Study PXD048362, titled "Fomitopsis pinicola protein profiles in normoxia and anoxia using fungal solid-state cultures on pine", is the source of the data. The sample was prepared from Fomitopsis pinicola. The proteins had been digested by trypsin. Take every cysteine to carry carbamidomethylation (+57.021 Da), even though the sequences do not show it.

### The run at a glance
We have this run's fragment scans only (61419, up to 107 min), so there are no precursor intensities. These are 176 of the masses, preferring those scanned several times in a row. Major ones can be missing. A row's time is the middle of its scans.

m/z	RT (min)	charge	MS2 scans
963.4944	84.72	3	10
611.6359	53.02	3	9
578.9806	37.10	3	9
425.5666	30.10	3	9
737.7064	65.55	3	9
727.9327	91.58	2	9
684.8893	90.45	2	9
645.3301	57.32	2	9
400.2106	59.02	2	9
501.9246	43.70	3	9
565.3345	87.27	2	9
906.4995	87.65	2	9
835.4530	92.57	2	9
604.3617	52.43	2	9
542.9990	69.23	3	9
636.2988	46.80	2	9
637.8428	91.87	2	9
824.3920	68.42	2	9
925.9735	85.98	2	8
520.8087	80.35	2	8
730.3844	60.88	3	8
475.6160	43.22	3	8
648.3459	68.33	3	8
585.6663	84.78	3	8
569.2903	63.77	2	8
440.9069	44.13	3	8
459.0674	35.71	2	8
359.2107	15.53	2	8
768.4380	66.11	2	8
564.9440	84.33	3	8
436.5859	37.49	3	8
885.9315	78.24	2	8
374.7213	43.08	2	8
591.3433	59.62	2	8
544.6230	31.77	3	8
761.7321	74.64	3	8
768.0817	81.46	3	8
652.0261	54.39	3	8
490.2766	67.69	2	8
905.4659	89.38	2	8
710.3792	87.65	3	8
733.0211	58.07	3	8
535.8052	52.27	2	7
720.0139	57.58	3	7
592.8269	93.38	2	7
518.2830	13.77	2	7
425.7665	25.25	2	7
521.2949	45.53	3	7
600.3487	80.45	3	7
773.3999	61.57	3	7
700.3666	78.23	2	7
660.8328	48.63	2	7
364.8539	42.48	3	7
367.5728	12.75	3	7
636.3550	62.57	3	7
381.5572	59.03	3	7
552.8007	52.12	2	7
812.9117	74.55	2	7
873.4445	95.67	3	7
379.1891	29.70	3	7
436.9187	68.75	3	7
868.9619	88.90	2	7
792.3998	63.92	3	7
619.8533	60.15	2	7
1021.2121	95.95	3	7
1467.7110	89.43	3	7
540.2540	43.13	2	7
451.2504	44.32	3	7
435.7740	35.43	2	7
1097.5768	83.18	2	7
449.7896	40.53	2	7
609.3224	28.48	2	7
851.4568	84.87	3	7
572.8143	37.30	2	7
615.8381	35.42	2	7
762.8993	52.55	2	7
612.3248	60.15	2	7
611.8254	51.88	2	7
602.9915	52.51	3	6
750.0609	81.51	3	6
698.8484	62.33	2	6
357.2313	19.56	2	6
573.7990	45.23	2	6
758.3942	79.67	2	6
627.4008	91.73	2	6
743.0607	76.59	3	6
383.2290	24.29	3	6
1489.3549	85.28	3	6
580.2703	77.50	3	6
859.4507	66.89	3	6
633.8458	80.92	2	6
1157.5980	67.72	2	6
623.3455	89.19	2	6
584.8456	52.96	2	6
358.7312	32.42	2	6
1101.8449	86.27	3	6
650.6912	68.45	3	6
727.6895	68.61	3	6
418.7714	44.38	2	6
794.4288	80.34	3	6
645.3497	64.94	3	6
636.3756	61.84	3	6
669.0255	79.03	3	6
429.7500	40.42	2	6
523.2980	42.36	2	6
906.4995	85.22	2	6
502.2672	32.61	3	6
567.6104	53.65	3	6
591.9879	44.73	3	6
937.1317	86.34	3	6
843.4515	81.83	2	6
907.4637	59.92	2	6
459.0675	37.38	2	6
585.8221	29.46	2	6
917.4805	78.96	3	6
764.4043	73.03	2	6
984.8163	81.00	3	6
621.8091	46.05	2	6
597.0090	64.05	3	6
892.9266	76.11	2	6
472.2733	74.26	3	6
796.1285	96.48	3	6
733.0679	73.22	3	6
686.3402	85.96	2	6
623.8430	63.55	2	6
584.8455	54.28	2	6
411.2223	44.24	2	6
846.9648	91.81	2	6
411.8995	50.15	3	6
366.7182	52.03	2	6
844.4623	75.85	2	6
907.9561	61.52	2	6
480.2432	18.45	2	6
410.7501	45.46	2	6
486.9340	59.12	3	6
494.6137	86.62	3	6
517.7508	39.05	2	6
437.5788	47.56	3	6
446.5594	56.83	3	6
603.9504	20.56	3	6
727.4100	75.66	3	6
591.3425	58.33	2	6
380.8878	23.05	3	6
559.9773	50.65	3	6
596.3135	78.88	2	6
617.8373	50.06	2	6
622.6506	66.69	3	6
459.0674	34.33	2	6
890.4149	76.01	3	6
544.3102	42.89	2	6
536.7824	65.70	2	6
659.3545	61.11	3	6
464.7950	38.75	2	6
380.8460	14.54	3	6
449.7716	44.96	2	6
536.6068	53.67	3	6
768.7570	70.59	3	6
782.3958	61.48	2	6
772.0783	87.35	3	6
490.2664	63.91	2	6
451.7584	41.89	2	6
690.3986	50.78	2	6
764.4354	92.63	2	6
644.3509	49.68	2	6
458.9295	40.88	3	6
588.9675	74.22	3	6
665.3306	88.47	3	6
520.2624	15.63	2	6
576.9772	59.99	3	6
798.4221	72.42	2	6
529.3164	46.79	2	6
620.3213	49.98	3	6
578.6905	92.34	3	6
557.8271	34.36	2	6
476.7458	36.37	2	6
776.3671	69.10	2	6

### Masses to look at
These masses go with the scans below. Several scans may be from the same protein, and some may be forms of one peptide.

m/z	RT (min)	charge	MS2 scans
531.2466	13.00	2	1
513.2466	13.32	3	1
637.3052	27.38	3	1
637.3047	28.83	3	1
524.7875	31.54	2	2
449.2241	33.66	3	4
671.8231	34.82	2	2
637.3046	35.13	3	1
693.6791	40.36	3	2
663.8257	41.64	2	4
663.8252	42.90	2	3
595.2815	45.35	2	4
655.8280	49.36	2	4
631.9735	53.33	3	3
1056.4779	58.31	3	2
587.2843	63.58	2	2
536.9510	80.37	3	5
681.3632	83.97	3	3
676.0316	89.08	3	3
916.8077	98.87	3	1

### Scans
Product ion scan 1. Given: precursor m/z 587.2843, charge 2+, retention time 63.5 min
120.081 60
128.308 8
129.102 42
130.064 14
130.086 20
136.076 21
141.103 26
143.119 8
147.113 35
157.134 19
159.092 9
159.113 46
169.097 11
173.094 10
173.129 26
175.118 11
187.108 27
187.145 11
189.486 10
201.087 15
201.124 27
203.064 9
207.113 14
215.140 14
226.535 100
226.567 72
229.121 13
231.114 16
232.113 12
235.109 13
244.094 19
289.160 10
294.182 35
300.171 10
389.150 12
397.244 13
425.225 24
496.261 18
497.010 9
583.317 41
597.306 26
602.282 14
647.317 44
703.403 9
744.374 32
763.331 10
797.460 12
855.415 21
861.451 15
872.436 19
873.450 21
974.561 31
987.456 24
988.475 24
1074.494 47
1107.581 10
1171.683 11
Best hit: VSDQFTAMFK
Posterior probability: 0.99
Peak labels:
120.081 immonium F
129.102 y1-18
130.086 y1-17
147.113 y1
159.113 a2
169.097 b2-18
187.108 b2
294.182 y2
425.225 y3
496.261 y4
597.306 y5
744.374 y6
855.415 y7-17
872.436 y7
987.456 y8
1074.494 y9

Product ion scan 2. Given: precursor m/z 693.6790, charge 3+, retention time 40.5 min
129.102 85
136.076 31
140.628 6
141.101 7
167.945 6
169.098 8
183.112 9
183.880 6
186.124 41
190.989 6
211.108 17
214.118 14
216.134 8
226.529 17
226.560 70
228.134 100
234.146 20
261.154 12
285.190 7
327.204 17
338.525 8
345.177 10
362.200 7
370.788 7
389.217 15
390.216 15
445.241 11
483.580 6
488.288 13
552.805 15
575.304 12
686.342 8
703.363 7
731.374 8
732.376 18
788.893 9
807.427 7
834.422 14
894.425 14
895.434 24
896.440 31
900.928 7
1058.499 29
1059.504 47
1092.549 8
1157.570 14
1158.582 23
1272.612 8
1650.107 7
Best hit: GKVSMKEVEEQMQNVQSK
Posterior probability: 0.90
Peak labels:
129.102 y1-18
169.098 b2-17
186.124 b2
216.134 y2-18
234.146 y2
285.190 b3
345.177 y3-17
362.200 y3
575.304 y5
686.342 y6-17
703.363 y6
788.893 y13^2
834.422 y7

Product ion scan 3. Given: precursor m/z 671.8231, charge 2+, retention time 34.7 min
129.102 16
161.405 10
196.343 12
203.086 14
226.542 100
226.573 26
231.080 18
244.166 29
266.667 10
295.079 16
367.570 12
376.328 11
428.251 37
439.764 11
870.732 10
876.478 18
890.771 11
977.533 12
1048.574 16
Best hit: M[Oxidation]M[Oxidation]ATYSVVPSPK
Posterior probability: 0.90
Peak labels:
129.102 y1-18
231.080 b2-64
244.166 y2
295.079 b2
428.251 y4
876.478 y8
977.533 y9
1048.574 y10

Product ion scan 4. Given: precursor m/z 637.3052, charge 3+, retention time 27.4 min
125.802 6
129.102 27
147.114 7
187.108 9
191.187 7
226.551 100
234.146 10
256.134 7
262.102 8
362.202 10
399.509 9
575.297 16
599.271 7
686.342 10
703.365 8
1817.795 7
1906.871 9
Against scan 2, this peptide measures about 169.12 Da lighter. Recurring here: scan 2's y2, y3 and y6.
Best hit: VSMKEVEEQM[Oxidation]QNVQSK
Posterior probability: 0.80
Next best: VSM[Oxidation]KEVEEQMQNVQSK (0.10)
Localization is not certain.
Peak labels (first sequence):
129.102 y1-18
147.114 y1
187.108 b2
234.146 y2
362.202 y3
575.297 b5
686.342 y6-17
703.365 y6

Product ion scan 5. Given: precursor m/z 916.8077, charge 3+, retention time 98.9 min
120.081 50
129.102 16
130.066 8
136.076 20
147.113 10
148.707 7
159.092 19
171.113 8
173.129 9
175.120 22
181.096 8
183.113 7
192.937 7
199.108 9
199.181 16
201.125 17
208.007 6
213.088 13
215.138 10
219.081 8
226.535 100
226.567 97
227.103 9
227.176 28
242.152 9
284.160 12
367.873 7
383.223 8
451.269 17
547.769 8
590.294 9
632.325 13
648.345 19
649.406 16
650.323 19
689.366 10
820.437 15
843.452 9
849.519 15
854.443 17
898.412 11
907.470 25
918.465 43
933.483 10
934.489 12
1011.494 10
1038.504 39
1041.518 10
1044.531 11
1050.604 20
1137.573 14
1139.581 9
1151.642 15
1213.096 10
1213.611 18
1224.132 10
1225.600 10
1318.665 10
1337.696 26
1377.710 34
Best hit: LSTPTYGDLNHLVSIVMSGITTCLR
Posterior probability: 0.90
Peak labels:
136.076 immonium Y
173.129 a2
175.120 y1
183.113 b2-18
201.125 b2
284.160 b3-18
632.325 y5-18
650.323 y5
820.437 y7
907.470 y8
1038.504 y9
1041.518 b20-17^2
1137.573 y10
1224.132 y22^2
1337.696 y12

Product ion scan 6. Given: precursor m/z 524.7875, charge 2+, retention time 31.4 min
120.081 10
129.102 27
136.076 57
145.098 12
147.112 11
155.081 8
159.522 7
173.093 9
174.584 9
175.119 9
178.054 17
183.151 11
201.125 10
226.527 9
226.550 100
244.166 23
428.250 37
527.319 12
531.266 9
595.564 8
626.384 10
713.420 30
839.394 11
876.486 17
Compared with scan 3, this peptide measures about 294.07 Da lighter. Recurring here: scan 3's y2, y4 and y8.
Best hit: ATYSVVPSPK
Posterior probability: 0.99
Peak labels:
129.102 y1-18
136.076 immonium Y
145.098 a2
147.112 y1
155.081 b2-18
173.093 b2
244.166 y2
428.250 y4
527.319 y5
626.384 y6
713.420 y7
876.486 y8

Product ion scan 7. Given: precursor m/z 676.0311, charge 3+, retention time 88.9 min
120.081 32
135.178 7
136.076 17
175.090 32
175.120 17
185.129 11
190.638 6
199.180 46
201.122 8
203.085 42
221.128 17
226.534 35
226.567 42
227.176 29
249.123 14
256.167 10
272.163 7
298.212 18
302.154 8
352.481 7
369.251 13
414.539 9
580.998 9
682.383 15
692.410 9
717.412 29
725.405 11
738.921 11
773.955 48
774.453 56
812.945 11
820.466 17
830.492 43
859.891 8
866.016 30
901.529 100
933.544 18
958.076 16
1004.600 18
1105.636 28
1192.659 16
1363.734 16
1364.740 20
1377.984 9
Best hit: MAVTFLGNSTAIQELFKR
Posterior probability: 0.99
Peak labels:
120.081 immonium F
175.090 a2
175.120 y1
203.085 b2
272.163 AVT internal
302.154 b3
682.383 y12^2
692.410 y5
738.921 y13^2
820.466 y6
933.544 y7
1004.600 y8
1105.636 y9
1192.659 y10
1363.734 y12
1364.740 y12 isotope

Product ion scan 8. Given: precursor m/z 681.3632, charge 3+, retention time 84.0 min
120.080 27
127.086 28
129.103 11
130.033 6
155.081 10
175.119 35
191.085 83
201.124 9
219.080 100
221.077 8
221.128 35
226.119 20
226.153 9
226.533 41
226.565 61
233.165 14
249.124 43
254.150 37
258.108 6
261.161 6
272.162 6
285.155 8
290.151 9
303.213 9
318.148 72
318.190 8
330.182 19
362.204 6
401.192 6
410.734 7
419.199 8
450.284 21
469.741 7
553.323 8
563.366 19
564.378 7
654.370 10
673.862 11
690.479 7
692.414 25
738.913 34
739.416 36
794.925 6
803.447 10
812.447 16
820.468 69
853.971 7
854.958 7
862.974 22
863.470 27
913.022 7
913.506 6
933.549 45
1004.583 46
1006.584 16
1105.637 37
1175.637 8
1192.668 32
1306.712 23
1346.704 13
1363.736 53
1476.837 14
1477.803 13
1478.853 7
Against scan 7, the neutral mass is about 16.00 Da heavier. Shared peaks include that scan's y5, y6, y7, y8, y9, y10, y12 and y13^2. Shifted by that mass: that scan's b2 to 219.080, b3 to 318.148.
Best hit: M[Oxidation]AVTFLGNSTAIQELFKR
Posterior probability: 0.99
Peak labels:
120.080 immonium F
155.081 b2-64
175.119 y1
191.085 a2
201.124 VT internal
219.080 b2
221.128 TF-28 internal
233.165 FL-28 internal
249.124 TF internal
254.150 b3-64
258.108 QE internal
261.161 FL internal
272.162 AVT internal
285.155 LGN internal
290.151 a3
303.213 y2
318.148 b3
410.734 y6^2
419.199 b4
450.284 y3
553.323 y9^2
563.366 y4
673.862 y12-17^2
692.414 y5
738.913 y13^2
739.416 y13^2 isotope
803.447 y6-17
812.447 y14^2
820.468 y6
853.971 y15-18^2
862.974 y15^2
863.470 y15^2 isotope
933.549 y7
1004.583 y8
1105.637 y9
1175.637 y10-17
1192.668 y10
1306.712 y11
1346.704 y12-17
1363.736 y12

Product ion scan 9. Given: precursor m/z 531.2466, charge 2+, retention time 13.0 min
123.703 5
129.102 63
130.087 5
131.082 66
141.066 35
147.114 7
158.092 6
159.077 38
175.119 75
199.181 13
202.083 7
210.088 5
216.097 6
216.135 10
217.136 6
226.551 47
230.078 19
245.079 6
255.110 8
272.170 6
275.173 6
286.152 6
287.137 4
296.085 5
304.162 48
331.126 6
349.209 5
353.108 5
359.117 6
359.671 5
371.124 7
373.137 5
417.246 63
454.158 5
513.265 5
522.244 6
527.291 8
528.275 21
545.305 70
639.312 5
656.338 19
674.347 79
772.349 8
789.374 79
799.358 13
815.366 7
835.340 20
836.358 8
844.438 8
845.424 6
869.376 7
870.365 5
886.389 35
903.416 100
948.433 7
Best hit: GTNDEQLER
Posterior probability: 0.99
Peak labels:
131.082 a2
141.066 b2-18
158.092 y1-17
159.077 b2
175.119 y1
202.083 ND-28 internal
216.097 TN internal
230.078 ND internal
245.079 DE internal
255.110 b3-18
286.152 y2-18
287.137 y2-17
304.162 y2
331.126 TND internal
359.117 NDE internal
371.124 b4-17
373.137 DEQ internal
417.246 y3
522.244 parent-18^2
527.291 y4-18
528.275 y4-17
545.305 y4
656.338 y5-18
674.347 y5
772.349 y6-17
789.374 y6
886.389 y7-17
903.416 y7

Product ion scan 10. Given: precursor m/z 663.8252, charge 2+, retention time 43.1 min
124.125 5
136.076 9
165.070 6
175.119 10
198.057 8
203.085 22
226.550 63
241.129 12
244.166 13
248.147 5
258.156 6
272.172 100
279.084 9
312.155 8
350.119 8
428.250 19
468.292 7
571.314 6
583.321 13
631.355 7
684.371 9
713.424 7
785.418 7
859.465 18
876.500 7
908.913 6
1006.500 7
Against scan 3, this peptide measures about 16.00 Da lighter. Shared peaks include that scan's y2 and y4. Shifted by that mass: scan 3's b2 to 279.084.
Best hit: M[Oxidation]MATYSVVPSPK
Posterior probability: 0.60
Next best: MM[Oxidation]ATYSVVPSPK (0.35)
Localization is not certain.
Peak labels (first sequence):
136.076 immonium Y
244.166 y2
279.084 b2
350.119 b3
428.250 y4
713.424 y7
859.465 y8-17
876.500 y8
Probable co-eluting peptide: TRPIYLDM[Oxidation]QATTPVDPR, charge 3, m/z 664.01; its peaks: y1 175.119, b2 258.156, y2 272.172, b4 468.292, y5 583.321, b5 631.355, y6 684.371, y7 785.418, b8 1006.500

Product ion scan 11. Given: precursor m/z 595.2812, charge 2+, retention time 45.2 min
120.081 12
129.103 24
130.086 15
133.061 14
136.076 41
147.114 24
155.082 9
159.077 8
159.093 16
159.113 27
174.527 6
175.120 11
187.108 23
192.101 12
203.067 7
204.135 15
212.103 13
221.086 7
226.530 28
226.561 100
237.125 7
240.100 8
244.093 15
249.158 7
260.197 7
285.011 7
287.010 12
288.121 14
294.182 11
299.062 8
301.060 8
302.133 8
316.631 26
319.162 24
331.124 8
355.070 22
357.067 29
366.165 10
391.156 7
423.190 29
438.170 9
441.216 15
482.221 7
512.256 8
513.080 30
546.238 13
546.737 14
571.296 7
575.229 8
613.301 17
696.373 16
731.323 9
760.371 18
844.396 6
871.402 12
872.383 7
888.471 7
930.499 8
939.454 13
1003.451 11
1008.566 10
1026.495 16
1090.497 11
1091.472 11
Compared with scan 1, this peptide measures about 15.99 Da heavier. Recurring here: that scan's b2, y1 and y2. Moved by the same mass: that scan's y3 to 441.216, y4 to 512.256, y5 to 613.301, y6 to 760.371, y8 to 1003.451.
Best hit: VSDQFTAM[Oxidation]FK
Posterior probability: 0.99
Peak labels:
120.081 immonium F
129.103 y1-18
130.086 y1-17
147.114 y1
159.113 a2
187.108 b2
294.182 y2
302.133 b3
331.124 SDQ internal
441.216 y3
512.256 y4
613.301 y5
696.373 y6-64
760.371 y6
871.402 y7-17
939.454 y8-64
1003.451 y8
1026.495 y9-64
1090.497 y9

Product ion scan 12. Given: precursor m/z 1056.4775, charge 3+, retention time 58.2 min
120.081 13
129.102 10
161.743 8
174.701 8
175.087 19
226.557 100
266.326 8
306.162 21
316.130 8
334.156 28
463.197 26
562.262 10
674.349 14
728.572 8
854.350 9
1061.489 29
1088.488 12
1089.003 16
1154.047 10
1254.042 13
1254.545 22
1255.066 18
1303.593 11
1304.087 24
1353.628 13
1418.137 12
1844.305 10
Best hit: FWEVVSDEHGIDTDGQYKGTNDEQLER
Posterior probability: 0.90
Peak labels:
120.081 immonium F
306.162 a2
334.156 b2
463.197 b3
562.262 b4
674.349 y5
1061.489 y9
1088.488 y19^2
1254.042 y22^2
1254.545 y22^2 isotope
1303.593 y23^2
1304.087 y23^2 isotope

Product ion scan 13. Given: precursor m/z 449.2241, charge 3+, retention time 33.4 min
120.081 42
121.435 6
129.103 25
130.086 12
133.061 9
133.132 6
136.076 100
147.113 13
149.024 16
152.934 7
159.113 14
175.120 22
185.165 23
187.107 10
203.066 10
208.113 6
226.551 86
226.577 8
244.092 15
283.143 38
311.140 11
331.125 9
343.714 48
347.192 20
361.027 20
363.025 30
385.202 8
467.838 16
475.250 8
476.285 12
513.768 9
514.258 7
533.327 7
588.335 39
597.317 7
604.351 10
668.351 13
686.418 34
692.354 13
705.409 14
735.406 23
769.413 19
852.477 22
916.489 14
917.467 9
Relative to scan 11, this peptide measures about 156.10 Da heavier. The peaks in common include that scan's b2. Shifted by that mass: scan 11's y3 to 597.317 (y4 here), y4 to 668.351 (y5 here), y5 to 769.413 (y6 here).
Best hit: VSDQFTAM[Oxidation]FKR
Posterior probability: 0.99
Peak labels:
120.081 immonium F
159.113 a2
175.120 y1
187.107 b2
385.202 y6^2
513.768 y8-18^2
514.258 y8-17^2
597.317 y4
668.351 y5
769.413 y6
852.477 y7-64
Probable co-eluting peptide: YFLQAEK, charge 2, m/z 449.74; its peaks: y1 147.113, b2 311.140, y3 347.192, y4 475.250, y5 588.335, y6 735.406

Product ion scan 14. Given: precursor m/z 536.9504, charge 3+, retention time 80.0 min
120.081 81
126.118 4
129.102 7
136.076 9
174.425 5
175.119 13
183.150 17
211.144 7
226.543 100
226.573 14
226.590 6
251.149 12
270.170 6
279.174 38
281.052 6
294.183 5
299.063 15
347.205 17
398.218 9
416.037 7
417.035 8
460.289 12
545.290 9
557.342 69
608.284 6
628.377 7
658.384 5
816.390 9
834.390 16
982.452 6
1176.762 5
Best hit: LHFFMTGFAPLTAR
Posterior probability: 0.99
Peak labels:
120.081 immonium F
175.119 y1
183.150 PL-28 internal
211.144 PL internal
251.149 b2
270.170 y5-18^2
279.174 y5^2
347.205 y3
398.218 b3
460.289 y4
545.290 b4
557.342 y5
628.377 y6
816.390 b7-18
834.390 b7

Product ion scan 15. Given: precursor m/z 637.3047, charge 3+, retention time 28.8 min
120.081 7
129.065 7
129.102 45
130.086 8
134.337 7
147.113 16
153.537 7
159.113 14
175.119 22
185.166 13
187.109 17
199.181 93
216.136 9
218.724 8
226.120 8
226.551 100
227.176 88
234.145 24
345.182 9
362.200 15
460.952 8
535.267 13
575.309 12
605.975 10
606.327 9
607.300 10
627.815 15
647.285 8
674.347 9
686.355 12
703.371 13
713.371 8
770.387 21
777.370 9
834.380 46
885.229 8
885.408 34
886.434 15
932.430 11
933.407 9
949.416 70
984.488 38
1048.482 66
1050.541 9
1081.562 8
Against scan 2, the neutral mass is about 169.12 Da lighter. Recurring here: scan 2's y2, y3, y5 and y6.
Best hit: VSMKEVEEQM[Oxidation]QNVQSK
Posterior probability: 0.98
Peak labels:
129.102 y1-18
130.086 y1-17
147.113 y1
159.113 a2
187.109 b2
216.136 y2-18
234.145 y2
345.182 y3-17
362.200 y3
575.309 y5
674.347 b6
686.355 y6-17
703.371 y6
932.430 b8

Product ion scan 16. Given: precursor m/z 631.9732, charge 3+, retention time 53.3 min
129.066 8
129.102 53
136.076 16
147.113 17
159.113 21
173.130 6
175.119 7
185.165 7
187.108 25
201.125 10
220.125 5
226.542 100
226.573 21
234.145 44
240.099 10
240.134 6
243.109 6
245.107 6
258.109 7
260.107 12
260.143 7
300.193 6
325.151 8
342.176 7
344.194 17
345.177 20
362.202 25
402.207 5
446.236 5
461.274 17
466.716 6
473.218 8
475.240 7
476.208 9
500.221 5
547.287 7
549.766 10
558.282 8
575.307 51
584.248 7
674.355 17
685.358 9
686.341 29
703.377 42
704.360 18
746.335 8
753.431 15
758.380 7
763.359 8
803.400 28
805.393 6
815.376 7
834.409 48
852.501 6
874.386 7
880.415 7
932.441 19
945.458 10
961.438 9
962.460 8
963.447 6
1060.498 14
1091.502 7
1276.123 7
Relative to scan 15, the neutral mass is about 15.99 Da lighter. The peaks in common include that scan's b2, b6, b8, y1, y2, y3, y5 and y6.
Best hit: VSMKEVEEQMQNVQSK
Posterior probability: 0.99
Peak labels:
129.102 y1-18
147.113 y1
159.113 a2
187.108 b2
234.145 y2
240.099 EQ-18 internal
243.109 QN internal
258.109 EQ internal
260.107 QM internal
260.143 MK internal
342.176 QNV internal
344.194 y3-18
345.177 y3-17
362.202 y3
402.207 b7^2
446.236 b4
461.274 y4
466.716 b8^2
473.218 y8-17^2
558.282 y5-17
575.307 y5
674.355 b6
685.358 y6-18
686.341 y6-17
703.377 y6
803.400 b7
834.409 y7
874.386 b15^2
932.441 b8
945.458 y8-17
962.460 y8
1060.498 b9
1091.502 y9

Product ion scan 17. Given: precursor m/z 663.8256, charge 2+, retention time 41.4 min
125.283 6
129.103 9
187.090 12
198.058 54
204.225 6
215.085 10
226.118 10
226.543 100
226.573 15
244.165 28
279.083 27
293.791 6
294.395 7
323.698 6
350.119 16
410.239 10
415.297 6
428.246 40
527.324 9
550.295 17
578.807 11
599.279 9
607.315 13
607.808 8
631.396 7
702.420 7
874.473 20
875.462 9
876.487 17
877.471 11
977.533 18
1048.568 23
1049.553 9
Against scan 3, this peptide measures about 15.99 Da lighter. The peaks in common include scan 3's y2, y4, y8, y9 and y10. Moved by the same mass: scan 3's b2 to 279.083.
Best hit: M[Oxidation]MATYSVVPSPK
Posterior probability: 0.65
Next best: MM[Oxidation]ATYSVVPSPK (0.35)
Localization is not certain.
Peak labels (first sequence):
129.103 y1-18
215.085 b2-64
244.165 y2
279.083 b2
350.119 b3
410.239 y4-18
428.246 y4
527.324 y5
876.487 y8
977.533 y9
1048.568 y10

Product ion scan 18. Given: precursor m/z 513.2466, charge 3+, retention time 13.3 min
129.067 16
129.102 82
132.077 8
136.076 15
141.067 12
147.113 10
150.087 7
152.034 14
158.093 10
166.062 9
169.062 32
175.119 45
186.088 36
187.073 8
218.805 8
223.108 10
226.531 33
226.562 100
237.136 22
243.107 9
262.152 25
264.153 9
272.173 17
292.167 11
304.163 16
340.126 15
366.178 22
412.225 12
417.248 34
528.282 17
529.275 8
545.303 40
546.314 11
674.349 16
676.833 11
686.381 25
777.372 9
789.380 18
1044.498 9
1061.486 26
Compared with scan 9, this peptide measures about 476.24 Da heavier. Recurring here: that scan's y1, y2, y3, y4, y5 and y6.
Best hit: GQYKGTNDEQLER
Posterior probability: 0.99
Peak labels:
136.076 immonium Y
158.093 a2
169.062 b2-17
175.119 y1
186.088 b2
264.153 y4-18^2
292.167 YK internal
304.163 y2
366.178 b7-18^2
417.248 y3
528.282 y4-17
545.303 y4
674.349 y5
676.833 y11^2
789.380 y6
1061.486 y9

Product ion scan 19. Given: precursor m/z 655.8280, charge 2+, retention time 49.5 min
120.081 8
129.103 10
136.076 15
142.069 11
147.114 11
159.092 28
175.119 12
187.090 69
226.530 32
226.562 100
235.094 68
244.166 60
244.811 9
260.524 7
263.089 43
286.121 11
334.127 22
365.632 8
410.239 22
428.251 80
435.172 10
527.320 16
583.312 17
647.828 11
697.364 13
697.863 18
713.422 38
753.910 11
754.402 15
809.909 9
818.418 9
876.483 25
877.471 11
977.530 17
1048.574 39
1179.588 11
Compared with scan 3, the neutral mass is about 31.99 Da lighter. Shared peaks include that scan's y2, y4, y8, y9 and y10. Shifted by that mass: scan 3's b2 to 263.089.
Best hit: MMATYSVVPSPK
Posterior probability: 0.99
Peak labels:
129.103 y1-18
136.076 immonium Y
147.114 y1
235.094 a2
244.166 y2
263.089 b2
334.127 b3
410.239 y4-18
428.251 y4
435.172 b4
527.320 y5
713.422 y7
876.483 y8
977.530 y9
1048.574 y10

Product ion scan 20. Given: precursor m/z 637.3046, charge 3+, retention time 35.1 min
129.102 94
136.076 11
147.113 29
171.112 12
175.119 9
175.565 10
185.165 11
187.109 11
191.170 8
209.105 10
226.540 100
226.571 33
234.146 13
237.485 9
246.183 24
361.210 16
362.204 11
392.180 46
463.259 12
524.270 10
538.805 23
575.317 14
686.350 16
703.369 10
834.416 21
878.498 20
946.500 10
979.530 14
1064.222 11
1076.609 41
Same precursor as scan 15, but 6 min later. A modification may sit on another residue here, which would move the fragments between the two sites. Shared peaks include scan 15's b2, y1, y2, y3, y5 and y6.
Best hit: VSM[Oxidation]KEVEEQMQNVQSK
Posterior probability: 0.90
Peak labels:
129.102 y1-18
147.113 y1
187.109 b2
234.146 y2
362.204 y3
575.317 y5
686.350 y6-17
703.369 y6
834.416 y7

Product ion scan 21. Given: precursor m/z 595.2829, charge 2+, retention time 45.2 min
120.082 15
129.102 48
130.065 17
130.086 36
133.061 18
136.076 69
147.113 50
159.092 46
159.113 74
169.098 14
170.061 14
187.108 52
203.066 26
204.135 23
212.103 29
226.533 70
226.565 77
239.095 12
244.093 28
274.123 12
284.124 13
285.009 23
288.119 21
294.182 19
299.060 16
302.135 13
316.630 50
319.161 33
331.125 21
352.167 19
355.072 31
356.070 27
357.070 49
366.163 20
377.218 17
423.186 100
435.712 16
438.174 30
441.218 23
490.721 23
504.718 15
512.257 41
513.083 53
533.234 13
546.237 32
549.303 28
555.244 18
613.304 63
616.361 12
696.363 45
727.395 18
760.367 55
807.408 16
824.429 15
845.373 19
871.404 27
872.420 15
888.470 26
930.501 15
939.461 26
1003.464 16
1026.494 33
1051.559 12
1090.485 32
The same precursor as scan 11 and at about the same time. Shared peaks include that scan's y1, y2, y3, y4, y5, y6, y8 and y9.
Best hit: VSDQFTAM[Oxidation]FK
Posterior probability: 0.99
Peak labels:
120.082 immonium F
129.102 y1-18
130.086 y1-17
147.113 y1
159.113 a2
169.098 b2-18
187.108 b2
284.124 b3-18
294.182 y2
302.135 b3
331.125 SDQ internal
377.218 y3-64
435.712 y7-18^2
441.218 y3
512.257 y4
549.303 y5-64
613.304 y5
760.367 y6
824.429 y7-64
871.404 y7-17
939.461 y8-64
1003.464 y8
1026.494 y9-64
1090.485 y9

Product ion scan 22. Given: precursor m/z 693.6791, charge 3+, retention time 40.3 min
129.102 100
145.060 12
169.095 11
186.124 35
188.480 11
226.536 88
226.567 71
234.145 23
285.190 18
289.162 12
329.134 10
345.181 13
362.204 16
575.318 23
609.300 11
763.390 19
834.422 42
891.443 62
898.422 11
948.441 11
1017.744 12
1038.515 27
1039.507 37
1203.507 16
The same precursor as scan 2 and at about the same time. Recurring here: scan 2's b2, b3, y2, y3, y5 and y7.
Best hit: GKVSMKEVEEQMQNVQSK
Posterior probability: 0.90
Peak labels:
129.102 y1-18
169.095 b2-17
186.124 b2
234.145 y2
285.190 b3
345.181 y3-17
362.204 y3
575.318 y5
834.422 y7

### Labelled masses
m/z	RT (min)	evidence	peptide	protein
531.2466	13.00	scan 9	GTNDEQLER	Tubulin beta chain (S8DUQ8)
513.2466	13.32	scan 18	GQYKGTNDEQLER	Tubulin beta chain (S8DUQ8)
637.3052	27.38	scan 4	VSMKEVEEQM[Oxidation]QNVQSK (site uncertain)	Tubulin beta chain (S8DUQ8)
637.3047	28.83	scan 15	VSMKEVEEQM[Oxidation]QNVQSK	Tubulin beta chain (S8DUQ8)
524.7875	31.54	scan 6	ATYSVVPSPK	Tubulin beta chain (S8DUQ8)
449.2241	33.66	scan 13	VSDQFTAM[Oxidation]FKR	Tubulin beta chain (S8DUQ8)
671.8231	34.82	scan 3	M[Oxidation]M[Oxidation]ATYSVVPSPK	Tubulin beta chain (S8DUQ8)
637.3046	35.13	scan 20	VSM[Oxidation]KEVEEQMQNVQSK	Tubulin beta chain (S8DUQ8)
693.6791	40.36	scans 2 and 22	GKVSMKEVEEQMQNVQSK	Tubulin beta chain (S8DUQ8)
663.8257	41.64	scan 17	M[Oxidation]MATYSVVPSPK (site uncertain)	Tubulin beta chain (S8DUQ8)
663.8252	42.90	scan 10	M[Oxidation]MATYSVVPSPK (site uncertain)	Tubulin beta chain (S8DUQ8)
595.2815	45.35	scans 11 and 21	VSDQFTAM[Oxidation]FK	Tubulin beta chain (S8DUQ8)
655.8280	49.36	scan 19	MMATYSVVPSPK	Tubulin beta chain (S8DUQ8)
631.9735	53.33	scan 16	VSMKEVEEQMQNVQSK	Tubulin beta chain (S8DUQ8)
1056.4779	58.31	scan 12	FWEVVSDEHGIDTDGQYKGTNDEQLER	Tubulin beta chain (S8DUQ8)
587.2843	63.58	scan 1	VSDQFTAMFK	Tubulin beta chain (S8DUQ8)
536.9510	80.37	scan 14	LHFFMTGFAPLTAR	Tubulin beta chain (S8DUQ8)
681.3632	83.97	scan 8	M[Oxidation]AVTFLGNSTAIQELFKR	Tubulin beta chain (S8DUQ8)
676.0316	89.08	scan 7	MAVTFLGNSTAIQELFKR	Tubulin beta chain (S8DUQ8)
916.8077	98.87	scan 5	LSTPTYGDLNHLVSIVMSGITTCLR	Tubulin beta chain (S8DUQ8)

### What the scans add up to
- Scans 1, 2, 3, 4, 5, 6, 7, 8, 9, 10, 11, 12, 13, 14, 15, 16, 17, 18, 19, 20, 21 and 22: 12 peptides of Tubulin beta chain (FOMPIDRAFT_1025416, S8DUQ8, Fomitopsis schrenkii). These scans cover residues 20-46, 163-174, 217-241, 263-276, 319-336 and 363-391 of its 445 residues.